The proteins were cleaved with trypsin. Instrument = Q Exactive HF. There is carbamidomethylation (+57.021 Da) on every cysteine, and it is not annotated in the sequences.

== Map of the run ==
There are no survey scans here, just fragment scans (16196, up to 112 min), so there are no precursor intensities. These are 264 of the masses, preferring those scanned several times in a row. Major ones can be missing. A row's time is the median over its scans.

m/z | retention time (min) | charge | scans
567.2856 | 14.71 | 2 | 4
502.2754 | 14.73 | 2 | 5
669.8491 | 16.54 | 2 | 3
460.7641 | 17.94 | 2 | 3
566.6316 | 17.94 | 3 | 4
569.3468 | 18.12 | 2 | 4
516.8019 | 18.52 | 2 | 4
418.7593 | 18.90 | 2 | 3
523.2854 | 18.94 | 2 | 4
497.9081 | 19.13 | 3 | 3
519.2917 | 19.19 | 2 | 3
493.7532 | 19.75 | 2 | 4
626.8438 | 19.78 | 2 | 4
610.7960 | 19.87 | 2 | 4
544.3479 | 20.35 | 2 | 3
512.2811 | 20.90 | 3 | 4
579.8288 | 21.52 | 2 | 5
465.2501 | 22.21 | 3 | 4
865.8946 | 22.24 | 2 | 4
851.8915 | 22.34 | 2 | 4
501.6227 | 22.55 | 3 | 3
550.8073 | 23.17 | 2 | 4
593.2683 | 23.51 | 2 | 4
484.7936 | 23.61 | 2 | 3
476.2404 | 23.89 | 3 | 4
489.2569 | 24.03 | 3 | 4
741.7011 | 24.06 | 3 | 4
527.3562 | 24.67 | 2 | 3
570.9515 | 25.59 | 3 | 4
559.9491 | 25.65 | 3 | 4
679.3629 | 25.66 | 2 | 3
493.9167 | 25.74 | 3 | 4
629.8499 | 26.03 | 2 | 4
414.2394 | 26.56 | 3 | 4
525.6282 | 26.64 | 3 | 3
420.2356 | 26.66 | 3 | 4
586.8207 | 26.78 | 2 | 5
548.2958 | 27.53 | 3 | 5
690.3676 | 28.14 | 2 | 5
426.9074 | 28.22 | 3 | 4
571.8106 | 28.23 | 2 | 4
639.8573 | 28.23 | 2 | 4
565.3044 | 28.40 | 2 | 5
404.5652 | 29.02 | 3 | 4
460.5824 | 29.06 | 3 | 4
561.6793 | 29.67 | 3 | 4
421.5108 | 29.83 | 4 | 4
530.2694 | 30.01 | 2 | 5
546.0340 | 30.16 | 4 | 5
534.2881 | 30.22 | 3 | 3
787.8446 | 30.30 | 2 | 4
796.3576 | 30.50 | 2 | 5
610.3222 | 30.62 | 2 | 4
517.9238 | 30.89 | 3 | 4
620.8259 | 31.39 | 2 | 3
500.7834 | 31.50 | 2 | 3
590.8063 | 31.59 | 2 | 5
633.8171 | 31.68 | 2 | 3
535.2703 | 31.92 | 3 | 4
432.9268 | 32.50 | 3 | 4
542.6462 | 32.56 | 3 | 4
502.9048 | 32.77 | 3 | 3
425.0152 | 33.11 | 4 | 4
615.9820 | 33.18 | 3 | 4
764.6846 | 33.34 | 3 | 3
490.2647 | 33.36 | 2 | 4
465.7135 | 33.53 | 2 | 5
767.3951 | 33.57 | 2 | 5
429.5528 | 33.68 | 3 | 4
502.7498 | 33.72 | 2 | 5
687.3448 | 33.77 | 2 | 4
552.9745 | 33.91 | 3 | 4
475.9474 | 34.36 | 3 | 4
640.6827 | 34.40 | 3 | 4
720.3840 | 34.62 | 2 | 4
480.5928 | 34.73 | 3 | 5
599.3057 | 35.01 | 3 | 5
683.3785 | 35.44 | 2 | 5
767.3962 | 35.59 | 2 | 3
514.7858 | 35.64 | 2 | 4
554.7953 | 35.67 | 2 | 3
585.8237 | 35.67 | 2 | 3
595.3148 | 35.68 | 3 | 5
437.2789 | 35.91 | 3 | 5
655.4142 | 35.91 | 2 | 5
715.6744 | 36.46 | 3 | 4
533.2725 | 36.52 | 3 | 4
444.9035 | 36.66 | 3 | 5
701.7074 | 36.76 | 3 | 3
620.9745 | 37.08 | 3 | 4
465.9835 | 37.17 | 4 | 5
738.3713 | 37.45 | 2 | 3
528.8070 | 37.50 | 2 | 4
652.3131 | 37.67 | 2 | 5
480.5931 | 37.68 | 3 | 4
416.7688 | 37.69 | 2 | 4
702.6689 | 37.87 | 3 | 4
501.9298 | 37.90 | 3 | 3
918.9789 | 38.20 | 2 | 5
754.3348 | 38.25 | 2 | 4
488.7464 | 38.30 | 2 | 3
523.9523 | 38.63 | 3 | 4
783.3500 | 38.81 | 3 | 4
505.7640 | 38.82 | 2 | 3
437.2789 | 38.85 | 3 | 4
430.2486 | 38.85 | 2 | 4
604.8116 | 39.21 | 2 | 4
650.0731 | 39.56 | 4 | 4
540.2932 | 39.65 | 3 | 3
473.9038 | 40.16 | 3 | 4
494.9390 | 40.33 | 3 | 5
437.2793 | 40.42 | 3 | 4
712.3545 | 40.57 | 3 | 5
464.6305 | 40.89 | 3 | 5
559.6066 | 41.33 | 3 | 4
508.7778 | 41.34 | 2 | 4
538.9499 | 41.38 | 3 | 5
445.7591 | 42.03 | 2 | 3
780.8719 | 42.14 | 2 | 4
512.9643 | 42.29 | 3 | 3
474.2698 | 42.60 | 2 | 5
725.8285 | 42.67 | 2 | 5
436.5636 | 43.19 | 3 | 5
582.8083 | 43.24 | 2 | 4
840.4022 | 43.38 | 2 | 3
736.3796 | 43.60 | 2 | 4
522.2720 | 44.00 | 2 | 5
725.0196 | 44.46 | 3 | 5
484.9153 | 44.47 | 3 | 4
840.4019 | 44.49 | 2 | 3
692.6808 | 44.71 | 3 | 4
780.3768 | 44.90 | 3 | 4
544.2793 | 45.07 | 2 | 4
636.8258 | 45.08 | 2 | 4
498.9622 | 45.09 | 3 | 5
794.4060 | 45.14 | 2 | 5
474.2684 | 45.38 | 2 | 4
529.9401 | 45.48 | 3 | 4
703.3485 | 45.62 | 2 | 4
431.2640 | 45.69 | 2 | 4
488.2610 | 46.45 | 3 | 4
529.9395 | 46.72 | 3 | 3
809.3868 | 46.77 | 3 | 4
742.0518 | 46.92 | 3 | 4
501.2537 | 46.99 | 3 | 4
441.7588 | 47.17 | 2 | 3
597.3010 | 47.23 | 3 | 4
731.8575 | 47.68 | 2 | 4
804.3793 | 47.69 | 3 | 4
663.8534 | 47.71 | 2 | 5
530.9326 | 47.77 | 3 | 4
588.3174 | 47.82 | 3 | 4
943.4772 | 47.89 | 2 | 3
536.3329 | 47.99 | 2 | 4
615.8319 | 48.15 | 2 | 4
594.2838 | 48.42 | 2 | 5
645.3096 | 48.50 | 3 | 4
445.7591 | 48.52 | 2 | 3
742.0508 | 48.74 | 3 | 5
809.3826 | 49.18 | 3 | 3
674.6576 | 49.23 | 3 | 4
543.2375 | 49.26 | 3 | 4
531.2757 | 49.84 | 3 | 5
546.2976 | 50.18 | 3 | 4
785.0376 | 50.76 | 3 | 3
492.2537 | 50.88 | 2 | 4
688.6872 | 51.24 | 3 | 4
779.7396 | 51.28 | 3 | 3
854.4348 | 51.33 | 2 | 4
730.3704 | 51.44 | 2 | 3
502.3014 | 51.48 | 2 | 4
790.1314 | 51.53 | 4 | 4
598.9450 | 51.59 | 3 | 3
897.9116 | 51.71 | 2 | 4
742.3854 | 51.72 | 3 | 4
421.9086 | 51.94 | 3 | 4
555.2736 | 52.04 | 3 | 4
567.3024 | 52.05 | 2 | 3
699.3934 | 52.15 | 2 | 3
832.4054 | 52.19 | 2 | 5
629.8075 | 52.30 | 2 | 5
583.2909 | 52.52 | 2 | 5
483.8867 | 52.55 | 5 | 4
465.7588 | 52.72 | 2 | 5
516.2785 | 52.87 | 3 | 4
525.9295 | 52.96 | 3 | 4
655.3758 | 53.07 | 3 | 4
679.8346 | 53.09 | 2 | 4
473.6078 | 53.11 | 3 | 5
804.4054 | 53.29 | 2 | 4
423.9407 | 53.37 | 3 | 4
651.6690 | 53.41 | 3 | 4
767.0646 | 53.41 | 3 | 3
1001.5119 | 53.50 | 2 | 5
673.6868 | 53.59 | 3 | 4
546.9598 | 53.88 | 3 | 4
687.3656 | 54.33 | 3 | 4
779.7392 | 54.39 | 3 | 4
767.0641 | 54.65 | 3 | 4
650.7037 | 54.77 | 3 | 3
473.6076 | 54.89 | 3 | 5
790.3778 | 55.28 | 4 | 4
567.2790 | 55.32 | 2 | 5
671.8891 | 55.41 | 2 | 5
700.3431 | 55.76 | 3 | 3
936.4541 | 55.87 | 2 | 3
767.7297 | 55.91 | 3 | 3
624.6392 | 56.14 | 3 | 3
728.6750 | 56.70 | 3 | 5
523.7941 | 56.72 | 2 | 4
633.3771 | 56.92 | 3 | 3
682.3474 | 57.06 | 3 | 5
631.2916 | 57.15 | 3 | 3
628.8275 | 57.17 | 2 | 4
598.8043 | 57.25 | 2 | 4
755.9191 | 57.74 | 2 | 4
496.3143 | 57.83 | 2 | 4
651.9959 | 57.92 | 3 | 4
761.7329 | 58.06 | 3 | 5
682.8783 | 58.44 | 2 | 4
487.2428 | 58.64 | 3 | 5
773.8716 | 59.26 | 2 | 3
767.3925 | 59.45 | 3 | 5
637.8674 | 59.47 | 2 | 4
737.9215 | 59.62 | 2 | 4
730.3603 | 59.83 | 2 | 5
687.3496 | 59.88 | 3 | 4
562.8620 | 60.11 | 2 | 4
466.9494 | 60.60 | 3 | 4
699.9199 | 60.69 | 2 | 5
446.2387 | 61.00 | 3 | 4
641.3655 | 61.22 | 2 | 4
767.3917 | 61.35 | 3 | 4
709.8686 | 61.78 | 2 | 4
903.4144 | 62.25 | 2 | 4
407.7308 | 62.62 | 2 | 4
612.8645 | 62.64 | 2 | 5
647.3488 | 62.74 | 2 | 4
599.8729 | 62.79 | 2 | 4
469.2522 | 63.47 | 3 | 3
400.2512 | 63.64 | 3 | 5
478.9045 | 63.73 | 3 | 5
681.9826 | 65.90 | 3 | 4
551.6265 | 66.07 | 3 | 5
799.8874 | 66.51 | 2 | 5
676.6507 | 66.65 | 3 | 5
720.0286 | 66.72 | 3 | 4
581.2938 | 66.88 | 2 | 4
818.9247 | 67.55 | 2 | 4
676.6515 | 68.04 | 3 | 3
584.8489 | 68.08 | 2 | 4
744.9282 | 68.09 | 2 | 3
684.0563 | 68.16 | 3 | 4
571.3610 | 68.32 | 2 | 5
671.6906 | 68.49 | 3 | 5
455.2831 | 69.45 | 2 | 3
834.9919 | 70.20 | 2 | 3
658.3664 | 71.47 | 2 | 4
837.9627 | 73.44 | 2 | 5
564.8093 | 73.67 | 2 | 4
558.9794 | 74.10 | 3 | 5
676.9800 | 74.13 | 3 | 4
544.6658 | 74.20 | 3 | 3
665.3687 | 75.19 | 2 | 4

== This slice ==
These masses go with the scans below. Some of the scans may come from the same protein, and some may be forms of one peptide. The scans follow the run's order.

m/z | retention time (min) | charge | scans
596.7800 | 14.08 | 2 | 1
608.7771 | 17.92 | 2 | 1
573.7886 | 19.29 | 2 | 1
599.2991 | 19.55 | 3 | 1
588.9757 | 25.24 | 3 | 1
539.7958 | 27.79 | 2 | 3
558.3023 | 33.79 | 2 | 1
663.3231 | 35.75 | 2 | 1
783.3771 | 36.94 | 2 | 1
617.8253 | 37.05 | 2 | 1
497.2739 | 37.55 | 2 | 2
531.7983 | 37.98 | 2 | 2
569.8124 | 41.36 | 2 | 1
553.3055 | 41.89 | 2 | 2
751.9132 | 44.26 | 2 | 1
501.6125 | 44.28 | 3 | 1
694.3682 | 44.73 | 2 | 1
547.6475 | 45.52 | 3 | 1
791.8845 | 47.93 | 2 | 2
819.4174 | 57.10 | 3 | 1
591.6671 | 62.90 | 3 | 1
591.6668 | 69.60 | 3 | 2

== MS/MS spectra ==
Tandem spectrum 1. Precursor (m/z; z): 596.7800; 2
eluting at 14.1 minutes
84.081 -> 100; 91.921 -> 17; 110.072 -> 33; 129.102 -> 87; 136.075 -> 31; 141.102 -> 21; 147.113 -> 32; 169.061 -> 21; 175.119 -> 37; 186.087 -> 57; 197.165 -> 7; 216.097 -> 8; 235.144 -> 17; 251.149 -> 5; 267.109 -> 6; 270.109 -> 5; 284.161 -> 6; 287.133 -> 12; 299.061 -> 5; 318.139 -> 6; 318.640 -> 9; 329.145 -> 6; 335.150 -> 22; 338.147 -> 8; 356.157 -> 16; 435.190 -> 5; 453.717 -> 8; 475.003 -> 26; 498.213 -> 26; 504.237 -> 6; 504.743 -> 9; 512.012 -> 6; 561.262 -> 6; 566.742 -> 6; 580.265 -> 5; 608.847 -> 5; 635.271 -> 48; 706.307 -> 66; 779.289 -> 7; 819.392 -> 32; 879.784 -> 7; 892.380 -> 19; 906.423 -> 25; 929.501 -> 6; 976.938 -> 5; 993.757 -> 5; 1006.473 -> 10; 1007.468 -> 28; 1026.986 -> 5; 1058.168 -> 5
Call: ANTSLAHYCR
Estimated confidence: 0.99
Other contenders: none in contention
Labelled peaks:
mz,ion
175.119,y1
335.150,y2
498.213,y3
635.271,y4
706.307,y5
819.392,y6
906.423,y7
453.717,y7(2+)
1007.468,y8
504.237,y8(2+)
561.262,y9(2+)
186.087,b2
287.133,b3
169.061,b2-NH3
270.109,b3-NH3
356.157,b4-H2O
216.097,internal NT
110.072,imm H
136.075,imm Y

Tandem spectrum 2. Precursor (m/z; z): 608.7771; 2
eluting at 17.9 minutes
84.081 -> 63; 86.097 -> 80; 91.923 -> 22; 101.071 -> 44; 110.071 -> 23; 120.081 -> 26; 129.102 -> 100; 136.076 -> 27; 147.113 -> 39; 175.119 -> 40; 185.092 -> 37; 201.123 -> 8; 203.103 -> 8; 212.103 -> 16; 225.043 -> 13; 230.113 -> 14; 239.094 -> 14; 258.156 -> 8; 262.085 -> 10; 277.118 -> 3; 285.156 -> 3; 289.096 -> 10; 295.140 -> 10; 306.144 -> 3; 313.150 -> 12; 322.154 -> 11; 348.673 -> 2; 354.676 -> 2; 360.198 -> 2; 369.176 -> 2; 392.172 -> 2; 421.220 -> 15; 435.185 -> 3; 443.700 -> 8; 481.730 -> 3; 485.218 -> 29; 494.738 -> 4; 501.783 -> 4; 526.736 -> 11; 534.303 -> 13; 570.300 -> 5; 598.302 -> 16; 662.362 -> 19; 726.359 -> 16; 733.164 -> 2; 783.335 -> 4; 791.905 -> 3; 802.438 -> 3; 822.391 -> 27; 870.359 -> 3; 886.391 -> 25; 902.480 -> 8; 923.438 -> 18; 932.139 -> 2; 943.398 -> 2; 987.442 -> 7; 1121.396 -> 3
Call: GATTCQLYM[+15.9949]R
Estimated confidence: 0.99
Other contenders: none in contention
Labelled peaks:
mz,ion
175.119,y1
322.154,y2
485.218,y3
598.302,y4
726.359,y5
886.391,y6
443.700,y6(2+)
987.442,y7
230.113,b3
258.156,y2-CH4SO
421.220,y3-CH4SO
534.303,y4-CH4SO
662.362,y5-CH4SO
822.391,y6-CH4SO
435.185,y6-NH3(2+)
923.438,y7-CH4SO
212.103,b3-H2O
313.150,b4-H2O
101.071,a2
86.097,imm L/I
136.076,imm Y

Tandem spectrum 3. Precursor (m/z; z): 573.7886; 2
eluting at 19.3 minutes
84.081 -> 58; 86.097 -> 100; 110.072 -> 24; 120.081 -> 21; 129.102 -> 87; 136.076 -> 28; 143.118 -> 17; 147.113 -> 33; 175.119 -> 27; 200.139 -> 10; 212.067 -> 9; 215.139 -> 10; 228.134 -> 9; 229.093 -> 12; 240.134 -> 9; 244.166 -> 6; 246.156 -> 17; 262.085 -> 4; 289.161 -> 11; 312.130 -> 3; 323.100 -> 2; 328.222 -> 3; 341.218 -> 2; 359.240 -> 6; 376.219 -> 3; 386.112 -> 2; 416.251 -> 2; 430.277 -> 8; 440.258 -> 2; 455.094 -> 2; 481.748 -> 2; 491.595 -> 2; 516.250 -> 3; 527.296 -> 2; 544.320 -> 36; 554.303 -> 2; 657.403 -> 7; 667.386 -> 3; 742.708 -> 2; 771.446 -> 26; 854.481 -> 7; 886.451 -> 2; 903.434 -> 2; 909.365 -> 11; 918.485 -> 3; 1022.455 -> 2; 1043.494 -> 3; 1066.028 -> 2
Call: NNM[+15.9949]NINALAR
Estimated confidence: 0.99
Other contenders: none in contention
Labelled peaks:
mz,ion
175.119,y1
246.156,y2
359.240,y3
430.277,y4
544.320,y5
657.403,y6
771.446,y7
918.485,y8
229.093,b2
527.296,y5-NH3
854.481,y8-CH4SO
212.067,b2-NH3
312.130,b3-CH4SO
86.097,imm L/I

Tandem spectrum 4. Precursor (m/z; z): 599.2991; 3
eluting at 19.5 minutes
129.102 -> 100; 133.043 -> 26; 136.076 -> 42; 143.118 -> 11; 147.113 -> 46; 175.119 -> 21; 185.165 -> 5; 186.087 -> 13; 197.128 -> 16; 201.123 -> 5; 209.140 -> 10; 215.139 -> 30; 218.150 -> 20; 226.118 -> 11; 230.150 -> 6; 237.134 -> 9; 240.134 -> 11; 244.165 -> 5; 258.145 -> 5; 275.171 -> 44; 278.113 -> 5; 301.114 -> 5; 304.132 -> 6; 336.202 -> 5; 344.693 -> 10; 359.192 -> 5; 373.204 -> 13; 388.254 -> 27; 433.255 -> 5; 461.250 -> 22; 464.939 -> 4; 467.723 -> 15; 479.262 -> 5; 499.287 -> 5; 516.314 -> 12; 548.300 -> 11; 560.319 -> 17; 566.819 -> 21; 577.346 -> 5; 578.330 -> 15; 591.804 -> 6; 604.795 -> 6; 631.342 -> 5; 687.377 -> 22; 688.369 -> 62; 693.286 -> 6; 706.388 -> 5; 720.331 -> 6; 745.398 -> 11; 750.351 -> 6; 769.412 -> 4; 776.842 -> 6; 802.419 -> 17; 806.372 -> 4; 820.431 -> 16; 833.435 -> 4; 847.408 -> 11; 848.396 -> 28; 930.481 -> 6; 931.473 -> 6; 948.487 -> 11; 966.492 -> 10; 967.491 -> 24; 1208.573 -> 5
Call: EIVHVQGGQCGN[+0.9840]QIGAK
Estimated confidence: 0.95
Other contenders: none in contention
Labelled peaks:
mz,ion
147.113,y1
218.150,y2
275.171,y3
388.254,y4
516.314,y5
631.342,y6
688.369,y7
848.396,y8
479.262,b4
240.134,b4(2+)
578.330,b5
706.388,b6
820.431,b8
948.487,b9
129.102,y1-H2O
201.123,y2-NH3
258.145,y3-NH3
499.287,y5-NH3
461.250,b4-H2O
560.319,b5-H2O
344.693,b6-H2O(2+)
745.398,b7-H2O
373.204,b7-H2O(2+)
802.419,b8-H2O
930.481,b9-H2O
215.139,a2
186.087,internal QG
209.140,internal VH-CO
237.134,internal VH
301.114,internal GN[+0.9840]Q
336.202,internal VHV
133.043,imm C(cam)

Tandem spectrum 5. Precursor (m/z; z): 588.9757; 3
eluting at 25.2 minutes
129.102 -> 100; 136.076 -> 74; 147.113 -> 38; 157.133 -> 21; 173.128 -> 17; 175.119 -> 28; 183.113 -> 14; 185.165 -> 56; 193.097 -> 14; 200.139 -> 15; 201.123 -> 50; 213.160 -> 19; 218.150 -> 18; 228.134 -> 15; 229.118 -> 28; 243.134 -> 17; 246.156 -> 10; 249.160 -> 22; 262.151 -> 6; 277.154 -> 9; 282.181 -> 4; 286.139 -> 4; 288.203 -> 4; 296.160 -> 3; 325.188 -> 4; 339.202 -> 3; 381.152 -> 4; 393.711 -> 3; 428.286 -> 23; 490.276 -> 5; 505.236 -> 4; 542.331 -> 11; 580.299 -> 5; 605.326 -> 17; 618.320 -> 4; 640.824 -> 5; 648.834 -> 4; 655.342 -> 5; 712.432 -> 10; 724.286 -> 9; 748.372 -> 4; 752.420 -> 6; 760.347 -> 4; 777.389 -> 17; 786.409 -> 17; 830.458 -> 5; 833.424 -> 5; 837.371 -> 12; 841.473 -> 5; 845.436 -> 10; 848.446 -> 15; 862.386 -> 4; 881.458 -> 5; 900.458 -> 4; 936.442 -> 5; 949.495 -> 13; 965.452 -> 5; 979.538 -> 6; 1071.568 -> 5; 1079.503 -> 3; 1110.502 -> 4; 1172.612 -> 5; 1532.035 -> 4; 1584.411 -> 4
Call: VLNEHTTEEGINPIAK
Estimated confidence: 0.99
Other contenders: none in contention
Labelled peaks:
mz,ion
147.113,y1
218.150,y2
428.286,y4
542.331,y5
712.432,y7
841.473,y8
1071.568,y10
1172.612,y11
655.342,y12(2+)
833.424,y15(2+)
213.160,b2
1110.502,b10
129.102,y1-H2O
200.139,y2-H2O
201.123,y2-NH3
777.389,b7-H2O
185.165,a2
282.181,internal PIA
325.188,internal INP
381.152,internal NEH

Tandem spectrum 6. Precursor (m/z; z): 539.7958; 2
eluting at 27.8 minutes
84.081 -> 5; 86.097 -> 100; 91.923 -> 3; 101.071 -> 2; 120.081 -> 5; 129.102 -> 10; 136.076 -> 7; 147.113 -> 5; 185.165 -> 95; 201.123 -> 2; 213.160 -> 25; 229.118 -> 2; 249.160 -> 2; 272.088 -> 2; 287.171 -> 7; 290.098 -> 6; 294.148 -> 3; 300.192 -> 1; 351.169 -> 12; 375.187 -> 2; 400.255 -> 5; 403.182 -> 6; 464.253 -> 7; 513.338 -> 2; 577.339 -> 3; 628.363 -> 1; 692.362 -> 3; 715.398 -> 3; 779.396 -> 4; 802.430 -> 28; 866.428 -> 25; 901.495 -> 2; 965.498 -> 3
Call: LVSSDIIGM[+15.9949]K
Estimated confidence: 0.99
Other contenders: none in contention
Labelled peaks:
mz,ion
147.113,y1
294.148,y2
351.169,y3
464.253,y4
577.339,y5
692.362,y6
779.396,y7
866.428,y8
965.498,y9
213.160,b2
300.192,b3
129.102,y1-H2O
287.171,y3-CH4SO
400.255,y4-CH4SO
513.338,y5-CH4SO
628.363,y6-CH4SO
715.398,y7-CH4SO
802.430,y8-CH4SO
901.495,y9-CH4SO
185.165,a2
201.123,internal DI-CO
229.118,internal DI
272.088,internal SSD-H2O
290.098,internal SSD
403.182,internal SSDI
84.081,imm K-NH3
86.097,imm L/I

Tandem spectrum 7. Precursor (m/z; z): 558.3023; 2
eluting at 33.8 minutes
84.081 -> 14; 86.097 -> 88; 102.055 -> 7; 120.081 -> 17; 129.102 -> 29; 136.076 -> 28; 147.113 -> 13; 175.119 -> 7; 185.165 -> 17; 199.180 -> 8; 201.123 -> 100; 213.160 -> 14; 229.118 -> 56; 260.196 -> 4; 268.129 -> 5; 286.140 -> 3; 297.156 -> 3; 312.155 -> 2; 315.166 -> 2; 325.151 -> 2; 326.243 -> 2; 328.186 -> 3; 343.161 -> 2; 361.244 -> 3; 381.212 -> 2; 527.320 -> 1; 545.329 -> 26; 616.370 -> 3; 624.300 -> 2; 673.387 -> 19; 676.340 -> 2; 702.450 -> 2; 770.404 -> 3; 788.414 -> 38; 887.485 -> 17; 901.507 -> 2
Call: DLVDGAPSTLK
Estimated confidence: 0.99
Other contenders: none in contention
Labelled peaks:
mz,ion
147.113,y1
260.196,y2
361.244,y3
545.329,y5
616.370,y6
673.387,y7
788.414,y8
887.485,y9
229.118,b2
328.186,b3
129.102,y1-H2O
527.320,y5-H2O
770.404,y8-H2O
201.123,a2
185.165,internal LV-CO
213.160,internal LV
268.129,internal PST-H2O
286.140,internal PST
343.161,internal VDGA
84.081,imm K-NH3
86.097,imm L/I

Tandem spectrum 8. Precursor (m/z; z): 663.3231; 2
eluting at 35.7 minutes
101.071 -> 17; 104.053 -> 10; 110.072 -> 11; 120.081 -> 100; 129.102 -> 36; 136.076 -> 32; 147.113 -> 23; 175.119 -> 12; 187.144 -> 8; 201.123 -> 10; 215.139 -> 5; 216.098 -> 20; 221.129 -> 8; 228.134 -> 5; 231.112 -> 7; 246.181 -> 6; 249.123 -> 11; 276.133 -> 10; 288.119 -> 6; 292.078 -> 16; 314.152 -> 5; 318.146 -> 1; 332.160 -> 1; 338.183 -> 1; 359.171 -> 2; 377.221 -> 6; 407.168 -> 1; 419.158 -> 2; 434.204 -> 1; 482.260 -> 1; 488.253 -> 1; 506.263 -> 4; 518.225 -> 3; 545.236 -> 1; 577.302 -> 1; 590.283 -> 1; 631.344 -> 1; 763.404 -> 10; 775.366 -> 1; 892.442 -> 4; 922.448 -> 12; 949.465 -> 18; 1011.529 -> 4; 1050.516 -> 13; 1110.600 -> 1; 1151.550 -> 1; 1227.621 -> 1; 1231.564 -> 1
Call: GAFTGEVSAEMVK
Estimated confidence: 0.99
Other contenders: none in contention
Labelled peaks:
mz,ion
147.113,y1
246.181,y2
377.221,y3
506.263,y4
577.302,y5
763.404,y7
892.442,y8
949.465,y9
1050.516,y10
276.133,b3
434.204,b5
129.102,y1-H2O
488.253,y4-H2O
590.283,y11-H2O(2+)
359.171,b4-H2O
545.236,b6-H2O
101.071,a2
221.129,internal FT-CO
231.112,internal FT-H2O
249.123,internal FT
288.119,internal TGE
419.158,internal SAEM
104.053,imm M
120.081,imm F

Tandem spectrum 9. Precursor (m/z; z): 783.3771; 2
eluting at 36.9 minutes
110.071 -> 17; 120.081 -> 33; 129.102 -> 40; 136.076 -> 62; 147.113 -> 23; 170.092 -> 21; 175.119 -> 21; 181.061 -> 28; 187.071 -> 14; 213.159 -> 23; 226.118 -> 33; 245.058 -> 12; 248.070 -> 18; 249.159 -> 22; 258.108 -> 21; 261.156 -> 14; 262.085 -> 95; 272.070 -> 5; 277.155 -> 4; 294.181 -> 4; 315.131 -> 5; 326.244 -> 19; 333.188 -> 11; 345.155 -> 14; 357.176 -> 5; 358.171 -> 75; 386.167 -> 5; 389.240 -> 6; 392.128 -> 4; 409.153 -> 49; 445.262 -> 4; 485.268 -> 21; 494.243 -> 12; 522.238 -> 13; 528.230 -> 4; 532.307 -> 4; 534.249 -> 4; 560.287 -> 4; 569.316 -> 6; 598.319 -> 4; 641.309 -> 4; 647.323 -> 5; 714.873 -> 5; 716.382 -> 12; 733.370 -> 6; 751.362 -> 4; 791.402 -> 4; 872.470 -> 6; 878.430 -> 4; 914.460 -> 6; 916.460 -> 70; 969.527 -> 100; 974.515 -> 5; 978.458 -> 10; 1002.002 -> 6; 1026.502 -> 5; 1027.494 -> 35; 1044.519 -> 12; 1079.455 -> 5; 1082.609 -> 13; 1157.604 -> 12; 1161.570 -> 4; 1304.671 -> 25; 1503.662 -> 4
Call: NM[+15.9949]FIQPTAEELEK
Estimated confidence: 0.99
Other contenders: none in contention
Labelled peaks:
mz,ion
147.113,y1
389.240,y3
647.323,y5
916.460,y8
1044.519,y9
1157.604,y10
1304.671,y11
262.085,b2
409.153,b3
522.238,b4
129.102,y1-H2O
1026.502,y9-H2O
1027.494,y9-NH3
245.058,b2-NH3
345.155,b3-CH4SO
392.128,b3-NH3
494.243,a4
528.230,internal PTAEE
641.309,internal PTAEEL
120.081,imm F

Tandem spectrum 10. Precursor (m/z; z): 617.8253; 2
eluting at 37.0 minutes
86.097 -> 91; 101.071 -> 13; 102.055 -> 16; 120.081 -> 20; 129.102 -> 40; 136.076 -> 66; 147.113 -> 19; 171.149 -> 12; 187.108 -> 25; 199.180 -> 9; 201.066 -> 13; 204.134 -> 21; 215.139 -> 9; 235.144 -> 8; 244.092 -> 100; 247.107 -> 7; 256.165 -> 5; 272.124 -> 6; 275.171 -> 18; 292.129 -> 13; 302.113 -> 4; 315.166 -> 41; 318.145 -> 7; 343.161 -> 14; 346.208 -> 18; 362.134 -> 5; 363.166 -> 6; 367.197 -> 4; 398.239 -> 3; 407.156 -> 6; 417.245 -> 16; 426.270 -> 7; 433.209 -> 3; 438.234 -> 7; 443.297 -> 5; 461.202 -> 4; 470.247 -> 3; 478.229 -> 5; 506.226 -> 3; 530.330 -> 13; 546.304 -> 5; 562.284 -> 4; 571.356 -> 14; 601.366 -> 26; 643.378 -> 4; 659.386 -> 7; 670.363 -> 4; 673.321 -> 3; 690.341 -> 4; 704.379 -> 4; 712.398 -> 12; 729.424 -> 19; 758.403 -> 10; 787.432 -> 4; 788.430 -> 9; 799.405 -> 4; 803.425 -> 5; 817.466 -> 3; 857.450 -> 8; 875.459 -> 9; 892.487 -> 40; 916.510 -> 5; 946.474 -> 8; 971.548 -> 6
Call: AGDVYQALAAAGK
Estimated confidence: 0.99
Other contenders: none in contention
Labelled peaks:
mz,ion
147.113,y1
204.134,y2
275.171,y3
346.208,y4
417.245,y5
530.330,y6
601.366,y7
729.424,y8
892.487,y9
244.092,b3
343.161,b4
506.226,b5
129.102,y1-H2O
187.108,y2-NH3
712.398,y8-NH3
875.459,y9-NH3
438.234,y9-NH3(2+)
101.071,a2
315.166,a4
478.229,a5
256.165,internal ALA
272.124,internal GDV
292.129,internal YQ
363.166,internal YQA
86.097,imm L/I
136.076,imm Y

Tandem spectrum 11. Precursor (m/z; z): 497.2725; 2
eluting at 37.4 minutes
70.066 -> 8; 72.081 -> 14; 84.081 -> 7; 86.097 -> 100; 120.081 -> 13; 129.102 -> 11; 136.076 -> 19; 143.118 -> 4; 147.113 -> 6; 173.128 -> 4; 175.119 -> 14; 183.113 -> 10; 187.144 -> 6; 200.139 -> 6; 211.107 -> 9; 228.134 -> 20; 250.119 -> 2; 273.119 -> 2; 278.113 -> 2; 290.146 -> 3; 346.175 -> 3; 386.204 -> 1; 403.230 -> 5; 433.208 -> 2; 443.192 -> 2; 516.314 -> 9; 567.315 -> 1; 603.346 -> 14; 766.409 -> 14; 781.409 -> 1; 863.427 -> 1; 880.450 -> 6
Call: INYSLLDR
Estimated confidence: 0.99
Other contenders: none in contention
Labelled peaks:
mz,ion
175.119,y1
290.146,y2
403.230,y3
516.314,y4
603.346,y5
766.409,y6
880.450,y7
228.134,b2
273.119,y2-NH3
386.204,y3-NH3
863.427,y7-NH3
211.107,b2-NH3
200.139,a2
250.119,internal NY-CO
278.113,internal NY
86.097,imm L/I
136.076,imm Y

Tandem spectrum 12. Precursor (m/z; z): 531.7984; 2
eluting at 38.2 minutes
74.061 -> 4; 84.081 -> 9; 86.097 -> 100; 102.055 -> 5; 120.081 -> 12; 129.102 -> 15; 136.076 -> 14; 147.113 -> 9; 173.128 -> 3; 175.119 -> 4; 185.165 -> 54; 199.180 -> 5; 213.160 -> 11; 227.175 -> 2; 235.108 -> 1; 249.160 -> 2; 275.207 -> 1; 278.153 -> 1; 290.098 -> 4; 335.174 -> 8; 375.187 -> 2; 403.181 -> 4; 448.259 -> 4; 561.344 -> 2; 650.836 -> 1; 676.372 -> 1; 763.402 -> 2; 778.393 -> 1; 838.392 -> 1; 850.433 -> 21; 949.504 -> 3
Against scan 6, the neutral mass is about 15.99 Da lighter. Recurring here: that scan's b2 and y1. Moved by the same mass: that scan's y2 to 278.153, y3 to 335.174, y4 to 448.259, y5 to 561.344, y6 to 676.372.
Call: LVSSDIIGMK
Estimated confidence: 0.99
Other contenders: none in contention
Labelled peaks:
mz,ion
147.113,y1
278.153,y2
335.174,y3
448.259,y4
561.344,y5
676.372,y6
763.402,y7
850.433,y8
949.504,y9
213.160,b2
129.102,y1-H2O
185.165,a2
199.180,internal II-CO
227.175,internal II
290.098,internal SSD
403.181,internal SSDI
84.081,imm K-NH3
86.097,imm L/I

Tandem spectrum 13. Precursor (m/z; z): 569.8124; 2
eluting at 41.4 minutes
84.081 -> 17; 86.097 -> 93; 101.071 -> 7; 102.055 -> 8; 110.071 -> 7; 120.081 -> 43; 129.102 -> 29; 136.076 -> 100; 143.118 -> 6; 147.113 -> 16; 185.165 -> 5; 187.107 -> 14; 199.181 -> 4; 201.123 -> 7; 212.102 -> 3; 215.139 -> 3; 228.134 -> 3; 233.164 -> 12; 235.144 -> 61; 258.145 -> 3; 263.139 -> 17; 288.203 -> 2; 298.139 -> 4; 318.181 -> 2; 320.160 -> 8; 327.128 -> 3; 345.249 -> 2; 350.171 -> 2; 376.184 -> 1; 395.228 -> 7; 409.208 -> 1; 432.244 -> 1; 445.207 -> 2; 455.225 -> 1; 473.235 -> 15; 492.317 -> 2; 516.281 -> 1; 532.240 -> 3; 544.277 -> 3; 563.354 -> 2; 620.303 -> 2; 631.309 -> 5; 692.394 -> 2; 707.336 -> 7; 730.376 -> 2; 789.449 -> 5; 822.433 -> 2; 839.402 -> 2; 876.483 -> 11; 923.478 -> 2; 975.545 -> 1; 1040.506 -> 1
Call: YVSPEAFVVK
Estimated confidence: 0.99
Other contenders: none in contention
Labelled peaks:
mz,ion
147.113,y1
345.249,y3
492.317,y4
563.354,y5
692.394,y6
789.449,y7
395.228,y7(2+)
876.483,y8
975.545,y9
263.139,b2
350.171,b3
129.102,y1-H2O
235.144,a2
187.107,internal VS
298.139,internal PEA
318.181,internal AFV
445.207,internal PEAF
544.277,internal PEAFV
84.081,imm K-NH3
102.055,imm E
120.081,imm F
136.076,imm Y

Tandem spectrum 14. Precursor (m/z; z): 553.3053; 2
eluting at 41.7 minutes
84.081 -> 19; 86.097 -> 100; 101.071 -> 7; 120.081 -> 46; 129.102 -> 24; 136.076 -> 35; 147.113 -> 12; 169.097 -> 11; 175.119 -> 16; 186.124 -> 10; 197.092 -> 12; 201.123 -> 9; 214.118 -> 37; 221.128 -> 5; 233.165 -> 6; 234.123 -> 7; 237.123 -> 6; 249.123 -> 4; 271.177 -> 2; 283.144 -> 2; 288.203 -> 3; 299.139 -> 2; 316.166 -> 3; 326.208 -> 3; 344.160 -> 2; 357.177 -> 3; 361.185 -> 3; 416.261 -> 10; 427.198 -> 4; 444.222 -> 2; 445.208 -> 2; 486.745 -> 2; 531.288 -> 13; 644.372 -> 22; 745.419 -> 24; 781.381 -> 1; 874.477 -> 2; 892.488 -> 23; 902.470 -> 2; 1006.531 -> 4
Call: VNFTVEQIR
Estimated confidence: 0.99
Other contenders: none in contention
Labelled peaks:
mz,ion
175.119,y1
288.203,y2
416.261,y3
644.372,y5
745.419,y6
892.488,y7
1006.531,y8
214.118,b2
361.185,b3
271.177,y2-NH3
874.477,y7-H2O
197.092,b2-NH3
344.160,b3-NH3
444.222,b4-H2O
445.208,b4-NH3
186.124,a2
201.123,internal TV
221.128,internal FT-CO
249.123,internal FT
357.177,internal VEQ
86.097,imm L/I
101.071,imm Q
120.081,imm F

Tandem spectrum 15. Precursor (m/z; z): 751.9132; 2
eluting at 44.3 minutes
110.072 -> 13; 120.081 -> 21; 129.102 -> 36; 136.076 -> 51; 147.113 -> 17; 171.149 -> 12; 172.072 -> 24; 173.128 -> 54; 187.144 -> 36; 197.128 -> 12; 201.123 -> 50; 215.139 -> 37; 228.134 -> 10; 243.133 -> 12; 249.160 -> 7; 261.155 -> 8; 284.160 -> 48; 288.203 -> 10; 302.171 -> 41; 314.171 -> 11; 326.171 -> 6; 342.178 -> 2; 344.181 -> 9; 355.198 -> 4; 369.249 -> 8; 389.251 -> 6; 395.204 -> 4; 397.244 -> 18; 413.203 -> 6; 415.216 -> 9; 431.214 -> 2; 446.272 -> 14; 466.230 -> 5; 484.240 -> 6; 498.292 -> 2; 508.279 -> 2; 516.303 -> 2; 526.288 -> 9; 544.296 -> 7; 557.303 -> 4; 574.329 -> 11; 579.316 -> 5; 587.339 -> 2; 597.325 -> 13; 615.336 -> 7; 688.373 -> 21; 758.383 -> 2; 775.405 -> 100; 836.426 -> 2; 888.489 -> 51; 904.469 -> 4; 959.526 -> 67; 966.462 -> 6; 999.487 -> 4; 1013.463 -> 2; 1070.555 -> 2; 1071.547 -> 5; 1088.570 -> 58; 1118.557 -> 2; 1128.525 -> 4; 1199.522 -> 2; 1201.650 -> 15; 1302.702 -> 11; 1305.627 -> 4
Call: SLTLEAISNQGTIR
Estimated confidence: 0.99
Other contenders: none in contention
Labelled peaks:
mz,ion
288.203,y2
389.251,y3
446.272,y4
574.329,y5
688.373,y6
775.405,y7
888.489,y8
959.526,y9
1088.570,y10
1201.650,y11
1302.702,y12
201.123,b2
302.171,b3
544.296,b5
615.336,b6
557.303,y5-NH3
758.383,y7-NH3
1070.555,y10-H2O
1071.547,y10-NH3
284.160,b3-H2O
397.244,b4-H2O
526.288,b5-H2O
597.325,b6-H2O
173.128,a2
516.303,a5
587.339,a6
187.144,internal LT-CO
197.128,internal LT-H2O
215.139,internal LT
243.133,internal LE
314.171,internal LEA
326.171,internal TLE-H2O
344.181,internal TLE
415.216,internal TLEA

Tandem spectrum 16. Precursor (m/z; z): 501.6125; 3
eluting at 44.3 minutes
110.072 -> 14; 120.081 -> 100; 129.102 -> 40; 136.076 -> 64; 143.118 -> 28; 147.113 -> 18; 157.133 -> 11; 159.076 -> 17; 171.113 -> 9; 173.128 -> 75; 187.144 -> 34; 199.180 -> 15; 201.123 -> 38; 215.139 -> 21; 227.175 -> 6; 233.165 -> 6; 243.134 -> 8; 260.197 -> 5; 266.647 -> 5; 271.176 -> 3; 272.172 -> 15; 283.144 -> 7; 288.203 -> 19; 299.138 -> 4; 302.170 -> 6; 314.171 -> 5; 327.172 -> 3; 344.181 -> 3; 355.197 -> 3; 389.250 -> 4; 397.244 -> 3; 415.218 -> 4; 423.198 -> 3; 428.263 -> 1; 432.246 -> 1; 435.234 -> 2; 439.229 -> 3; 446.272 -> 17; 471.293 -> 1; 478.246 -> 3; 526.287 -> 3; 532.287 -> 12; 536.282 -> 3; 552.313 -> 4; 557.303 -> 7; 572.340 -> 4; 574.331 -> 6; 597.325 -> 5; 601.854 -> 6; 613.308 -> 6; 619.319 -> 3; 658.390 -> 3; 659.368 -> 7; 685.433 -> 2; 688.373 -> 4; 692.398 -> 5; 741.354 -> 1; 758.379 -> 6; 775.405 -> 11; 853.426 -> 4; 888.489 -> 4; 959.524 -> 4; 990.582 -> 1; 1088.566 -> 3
The same neutral mass as scan 15, in a different charge state and at about the same time. Shared peaks include that scan's y3, y4, y5, y6, y7, y8, y9 and y10.
Call: SLTLEAISNQGTIR
Estimated confidence: 0.99
Other contenders: none in contention
Labelled peaks:
mz,ion
288.203,y2
389.250,y3
446.272,y4
574.331,y5
688.373,y6
775.405,y7
888.489,y8
959.524,y9
1088.566,y10
201.123,b2
302.170,b3
271.176,y2-NH3
428.263,y4-H2O
557.303,y5-NH3
758.379,y7-NH3
397.244,b4-H2O
526.287,b5-H2O
597.325,b6-H2O
173.128,a2
314.171,internal LEA
344.181,internal TLE
415.218,internal TLEA

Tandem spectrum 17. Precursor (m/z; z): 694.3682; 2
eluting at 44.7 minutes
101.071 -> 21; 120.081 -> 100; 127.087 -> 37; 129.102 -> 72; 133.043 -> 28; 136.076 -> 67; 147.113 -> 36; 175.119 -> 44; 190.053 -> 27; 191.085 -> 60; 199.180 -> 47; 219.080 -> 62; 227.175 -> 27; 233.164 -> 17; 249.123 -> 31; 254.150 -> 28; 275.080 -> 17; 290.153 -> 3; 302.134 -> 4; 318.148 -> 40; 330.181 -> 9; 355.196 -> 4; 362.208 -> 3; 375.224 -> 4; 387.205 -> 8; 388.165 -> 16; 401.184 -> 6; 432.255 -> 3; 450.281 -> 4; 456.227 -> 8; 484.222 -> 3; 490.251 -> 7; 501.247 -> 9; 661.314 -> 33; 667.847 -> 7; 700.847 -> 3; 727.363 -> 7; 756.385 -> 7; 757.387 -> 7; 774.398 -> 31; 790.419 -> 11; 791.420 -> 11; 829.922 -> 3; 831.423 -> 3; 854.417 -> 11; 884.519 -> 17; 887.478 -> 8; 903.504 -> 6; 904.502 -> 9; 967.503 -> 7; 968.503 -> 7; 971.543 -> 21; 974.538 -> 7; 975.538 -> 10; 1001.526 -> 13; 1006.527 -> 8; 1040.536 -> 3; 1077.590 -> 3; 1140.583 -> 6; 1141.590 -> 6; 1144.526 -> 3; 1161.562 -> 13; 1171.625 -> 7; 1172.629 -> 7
Call: ILCNLLGNDVEK
Estimated confidence: 0.99
Other contenders: none in contention
Labelled peaks:
mz,ion
147.113,y1
375.224,y3
490.251,y4
661.314,y6
774.398,y7
887.478,y8
1001.526,y9
1161.562,y10
227.175,b2
387.205,b3
501.247,b4
129.102,y1-H2O
756.385,y7-H2O
1144.526,y10-NH3
484.222,b4-NH3
199.180,a2
388.165,internal LCN
133.043,imm C(cam)

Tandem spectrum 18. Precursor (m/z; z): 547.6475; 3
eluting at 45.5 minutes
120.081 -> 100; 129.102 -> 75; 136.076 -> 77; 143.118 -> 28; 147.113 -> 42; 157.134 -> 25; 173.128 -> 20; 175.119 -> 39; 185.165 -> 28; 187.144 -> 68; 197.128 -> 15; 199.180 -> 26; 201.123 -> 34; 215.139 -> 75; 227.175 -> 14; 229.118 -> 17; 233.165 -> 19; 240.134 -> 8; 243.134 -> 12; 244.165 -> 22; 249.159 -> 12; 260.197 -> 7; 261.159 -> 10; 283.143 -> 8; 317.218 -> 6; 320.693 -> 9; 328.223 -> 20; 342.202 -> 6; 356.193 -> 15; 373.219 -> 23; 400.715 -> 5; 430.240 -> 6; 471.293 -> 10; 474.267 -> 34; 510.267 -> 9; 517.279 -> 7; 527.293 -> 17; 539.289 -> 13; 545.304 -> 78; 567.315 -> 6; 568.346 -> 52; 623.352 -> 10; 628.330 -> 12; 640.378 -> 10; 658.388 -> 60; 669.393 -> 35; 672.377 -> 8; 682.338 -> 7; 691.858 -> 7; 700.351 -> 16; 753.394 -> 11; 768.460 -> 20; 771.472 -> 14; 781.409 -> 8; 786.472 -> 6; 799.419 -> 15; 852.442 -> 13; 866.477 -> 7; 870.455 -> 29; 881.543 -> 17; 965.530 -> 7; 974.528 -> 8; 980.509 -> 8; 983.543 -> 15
Call: ELKDVDVAILATPTR
Estimated confidence: 0.99
Other contenders: none in contention
Labelled peaks:
mz,ion
175.119,y1
373.219,y3
474.267,y4
545.304,y5
658.388,y6
771.472,y7
471.293,y9(2+)
243.134,b2
700.351,b6
799.419,b7
870.455,b8
983.543,b9
356.193,y3-NH3
527.293,y5-H2O
640.378,y6-H2O
320.693,y6-H2O(2+)
567.315,b5-H2O
682.338,b6-H2O
781.409,b7-H2O
852.442,b8-H2O
965.530,b9-H2O
215.139,a2

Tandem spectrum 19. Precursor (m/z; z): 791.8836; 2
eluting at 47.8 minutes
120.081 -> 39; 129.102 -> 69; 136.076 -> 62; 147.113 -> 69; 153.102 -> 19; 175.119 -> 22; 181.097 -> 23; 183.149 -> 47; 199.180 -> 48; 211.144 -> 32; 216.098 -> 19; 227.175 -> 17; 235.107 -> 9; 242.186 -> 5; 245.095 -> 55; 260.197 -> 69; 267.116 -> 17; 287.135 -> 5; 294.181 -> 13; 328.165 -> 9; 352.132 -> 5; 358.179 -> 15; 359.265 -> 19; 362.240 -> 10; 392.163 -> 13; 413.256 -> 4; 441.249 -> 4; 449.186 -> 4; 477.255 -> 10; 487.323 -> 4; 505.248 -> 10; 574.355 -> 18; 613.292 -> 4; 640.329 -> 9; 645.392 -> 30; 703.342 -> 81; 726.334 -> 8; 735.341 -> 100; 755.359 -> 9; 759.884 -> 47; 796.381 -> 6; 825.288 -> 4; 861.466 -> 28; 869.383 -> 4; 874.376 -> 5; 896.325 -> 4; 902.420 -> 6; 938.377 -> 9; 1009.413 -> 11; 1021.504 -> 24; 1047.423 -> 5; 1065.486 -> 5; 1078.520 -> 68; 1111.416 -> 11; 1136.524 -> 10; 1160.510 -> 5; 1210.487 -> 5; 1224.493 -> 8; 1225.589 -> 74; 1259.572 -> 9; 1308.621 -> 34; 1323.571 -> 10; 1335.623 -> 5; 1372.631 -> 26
Call: LPM[+15.9949]FGCTDASQVLK
Estimated confidence: 0.99
Other contenders: none in contention
Labelled peaks:
mz,ion
147.113,y1
260.197,y2
359.265,y3
487.323,y4
574.355,y5
645.392,y6
861.466,y8
1021.504,y9
1078.520,y10
1225.589,y11
613.292,y11(2+)
1372.631,y12
735.341,y13(2+)
211.144,b2
358.179,b3
505.248,b4
938.377,b8
1009.413,b9
1224.493,b11
1323.571,b12
129.102,y1-H2O
242.186,y2-H2O
1308.621,y12-CH4SO
703.342,y13-CH4SO(2+)
726.334,y13-H2O(2+)
294.181,b3-CH4SO
441.249,b4-CH4SO
874.376,b8-CH4SO
1160.510,b11-CH4SO
1259.572,b12-CH4SO
183.149,a2
477.255,a4
759.884,prec-CH4SO(2+)
216.098,internal SQ
245.095,internal PM[+15.9949]
287.135,internal ASQ
352.132,internal M[+15.9949]FG
392.163,internal PM[+15.9949]F
449.186,internal PM[+15.9949]FG
120.081,imm F

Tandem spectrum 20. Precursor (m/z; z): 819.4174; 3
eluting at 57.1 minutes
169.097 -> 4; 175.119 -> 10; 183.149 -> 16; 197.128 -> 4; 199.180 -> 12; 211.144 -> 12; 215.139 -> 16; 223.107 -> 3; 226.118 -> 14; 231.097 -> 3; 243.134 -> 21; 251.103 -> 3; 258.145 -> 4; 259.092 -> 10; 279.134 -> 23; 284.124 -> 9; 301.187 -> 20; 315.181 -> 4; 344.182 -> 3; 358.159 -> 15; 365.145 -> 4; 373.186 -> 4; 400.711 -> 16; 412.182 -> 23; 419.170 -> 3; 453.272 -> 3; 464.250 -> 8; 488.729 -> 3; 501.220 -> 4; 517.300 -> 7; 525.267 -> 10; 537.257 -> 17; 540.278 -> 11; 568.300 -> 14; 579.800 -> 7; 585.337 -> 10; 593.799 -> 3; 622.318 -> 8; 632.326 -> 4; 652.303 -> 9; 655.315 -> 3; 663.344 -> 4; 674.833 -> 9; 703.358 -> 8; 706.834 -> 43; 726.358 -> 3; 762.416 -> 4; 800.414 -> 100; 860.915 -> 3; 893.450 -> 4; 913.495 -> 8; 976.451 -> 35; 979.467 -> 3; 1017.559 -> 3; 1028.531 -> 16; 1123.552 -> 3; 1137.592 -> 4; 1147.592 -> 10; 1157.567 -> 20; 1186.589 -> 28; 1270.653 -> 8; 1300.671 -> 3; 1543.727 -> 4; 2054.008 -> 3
Call: YSWKPEGGAPIIEDIPADQLEK
Estimated confidence: 0.99
Other contenders: none in contention
Labelled peaks:
mz,ion
517.300,y4
632.326,y5
703.358,y6
800.414,y7
400.711,y7(2+)
913.495,y8
1028.531,y9
1157.567,y10
1270.653,y11
251.103,b2
976.451,b9
488.729,b9(2+)
537.257,b10(2+)
1186.589,b11
593.799,b11(2+)
258.145,y2-H2O
419.170,b3-H2O
223.107,a2
169.097,internal AP
183.149,internal PI-CO
211.144,internal PI
215.139,internal IE-CO
226.118,internal GAP
243.134,internal IE
284.124,internal PEG
315.181,internal WK
358.159,internal IED
412.182,internal PADQ
453.272,internal PIIE
525.267,internal PADQL
568.300,internal PIIED

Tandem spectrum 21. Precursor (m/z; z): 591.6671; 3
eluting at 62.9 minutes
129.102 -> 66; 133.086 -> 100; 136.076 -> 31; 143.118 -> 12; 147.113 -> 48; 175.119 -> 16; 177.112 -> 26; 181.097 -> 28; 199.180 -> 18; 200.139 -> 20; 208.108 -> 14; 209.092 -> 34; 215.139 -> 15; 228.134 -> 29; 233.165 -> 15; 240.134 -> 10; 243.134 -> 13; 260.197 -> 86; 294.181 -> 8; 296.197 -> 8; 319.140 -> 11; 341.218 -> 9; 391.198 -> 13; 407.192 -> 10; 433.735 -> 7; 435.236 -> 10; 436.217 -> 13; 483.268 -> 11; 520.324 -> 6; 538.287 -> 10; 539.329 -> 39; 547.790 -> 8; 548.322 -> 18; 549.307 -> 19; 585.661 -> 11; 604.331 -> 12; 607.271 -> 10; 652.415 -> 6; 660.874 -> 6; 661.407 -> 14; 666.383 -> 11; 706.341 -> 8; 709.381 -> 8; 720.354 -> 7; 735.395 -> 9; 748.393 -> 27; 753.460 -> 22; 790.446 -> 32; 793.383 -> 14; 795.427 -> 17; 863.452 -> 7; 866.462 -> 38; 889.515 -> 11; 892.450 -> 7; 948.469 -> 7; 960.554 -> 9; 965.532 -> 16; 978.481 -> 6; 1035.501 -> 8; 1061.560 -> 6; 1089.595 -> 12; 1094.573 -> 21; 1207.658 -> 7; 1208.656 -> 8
Call: QPLNLLEVAEKYDIK
Estimated confidence: 0.99
Other contenders: none in contention
Labelled peaks:
mz,ion
147.113,y1
260.197,y2
538.287,y4
666.383,y5
795.427,y6
866.462,y7
433.735,y7(2+)
965.532,y8
483.268,y8(2+)
1094.573,y9
547.790,y9(2+)
1207.658,y10
604.331,y10(2+)
660.874,y11(2+)
129.102,y1-H2O
709.381,y12-NH3(2+)
208.108,b2-H2O
209.092,b2-NH3
435.236,b4-H2O
436.217,b4-NH3
548.322,b5-H2O
549.307,b5-NH3
661.407,b6-H2O
790.446,b7-H2O
889.515,b8-H2O
960.554,b9-H2O
1089.595,b10-H2O
748.393,b13-H2O(2+)
585.661,prec-H2O(3+)
200.139,internal LN-CO
215.139,internal LE-CO
228.134,internal LN
243.134,internal LE
341.218,internal LNL
407.192,internal KYD
136.076,imm Y
1208.656,y10 M+1

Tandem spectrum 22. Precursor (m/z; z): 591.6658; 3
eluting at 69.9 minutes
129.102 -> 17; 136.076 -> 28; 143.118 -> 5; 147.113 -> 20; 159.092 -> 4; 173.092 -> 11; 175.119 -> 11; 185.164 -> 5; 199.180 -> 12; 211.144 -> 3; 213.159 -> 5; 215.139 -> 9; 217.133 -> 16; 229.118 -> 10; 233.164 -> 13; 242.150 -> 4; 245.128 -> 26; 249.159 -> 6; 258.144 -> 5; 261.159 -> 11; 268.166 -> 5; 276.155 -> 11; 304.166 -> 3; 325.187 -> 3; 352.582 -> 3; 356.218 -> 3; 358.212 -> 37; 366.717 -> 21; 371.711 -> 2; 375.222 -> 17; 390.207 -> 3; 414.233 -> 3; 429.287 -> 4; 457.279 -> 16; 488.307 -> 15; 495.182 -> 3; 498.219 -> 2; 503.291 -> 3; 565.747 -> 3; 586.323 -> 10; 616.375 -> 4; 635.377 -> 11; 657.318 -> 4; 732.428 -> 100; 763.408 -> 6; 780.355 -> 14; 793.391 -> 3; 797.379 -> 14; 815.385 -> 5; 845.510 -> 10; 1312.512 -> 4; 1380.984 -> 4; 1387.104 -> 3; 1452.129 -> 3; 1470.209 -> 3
Call: ATIQNEGTLIPFLVEK
Estimated confidence: 0.99
Other contenders: none in contention
Labelled peaks:
mz,ion
147.113,y1
276.155,y2
375.222,y3
488.307,y4
635.377,y5
732.428,y6
366.717,y6(2+)
845.510,y7
173.092,b2
414.233,b4
657.318,b6
815.385,b8
129.102,y1-H2O
258.144,y2-H2O
268.166,b3-H2O
797.379,b8-H2O
185.164,internal LV-CO
211.144,internal IP
213.159,internal LV
215.139,internal TI
217.133,internal PF-CO
229.118,internal VE
233.164,internal FL-CO
242.150,internal IQ
245.128,internal PF
261.159,internal FL
358.212,internal IPF
457.279,internal PFLV
586.323,internal PFLVE

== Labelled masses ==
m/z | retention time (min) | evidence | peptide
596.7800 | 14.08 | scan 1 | ANTSLAHYCR
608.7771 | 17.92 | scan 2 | GATTCQLYM[+15.9949]R
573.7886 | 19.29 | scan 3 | NNM[+15.9949]NINALAR
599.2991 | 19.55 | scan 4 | EIVHVQGGQCGN[+0.9840]QIGAK
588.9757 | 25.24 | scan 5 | VLNEHTTEEGINPIAK
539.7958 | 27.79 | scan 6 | LVSSDIIGM[+15.9949]K
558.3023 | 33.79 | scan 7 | DLVDGAPSTLK
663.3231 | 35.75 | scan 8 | GAFTGEVSAEMVK
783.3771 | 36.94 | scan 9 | NM[+15.9949]FIQPTAEELEK
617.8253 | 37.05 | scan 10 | AGDVYQALAAAGK
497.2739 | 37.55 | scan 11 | INYSLLDR
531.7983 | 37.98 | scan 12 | LVSSDIIGMK
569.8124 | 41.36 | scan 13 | YVSPEAFVVK
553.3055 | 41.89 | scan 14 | VNFTVEQIR
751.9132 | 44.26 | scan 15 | SLTLEAISNQGTIR
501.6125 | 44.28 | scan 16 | SLTLEAISNQGTIR
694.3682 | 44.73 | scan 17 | ILCNLLGNDVEK
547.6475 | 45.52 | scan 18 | ELKDVDVAILATPTR
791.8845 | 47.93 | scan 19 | LPM[+15.9949]FGCTDASQVLK
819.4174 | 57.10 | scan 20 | YSWKPEGGAPIIEDIPADQLEK
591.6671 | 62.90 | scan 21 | QPLNLLEVAEKYDIK
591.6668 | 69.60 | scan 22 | ATIQNEGTLIPFLVEK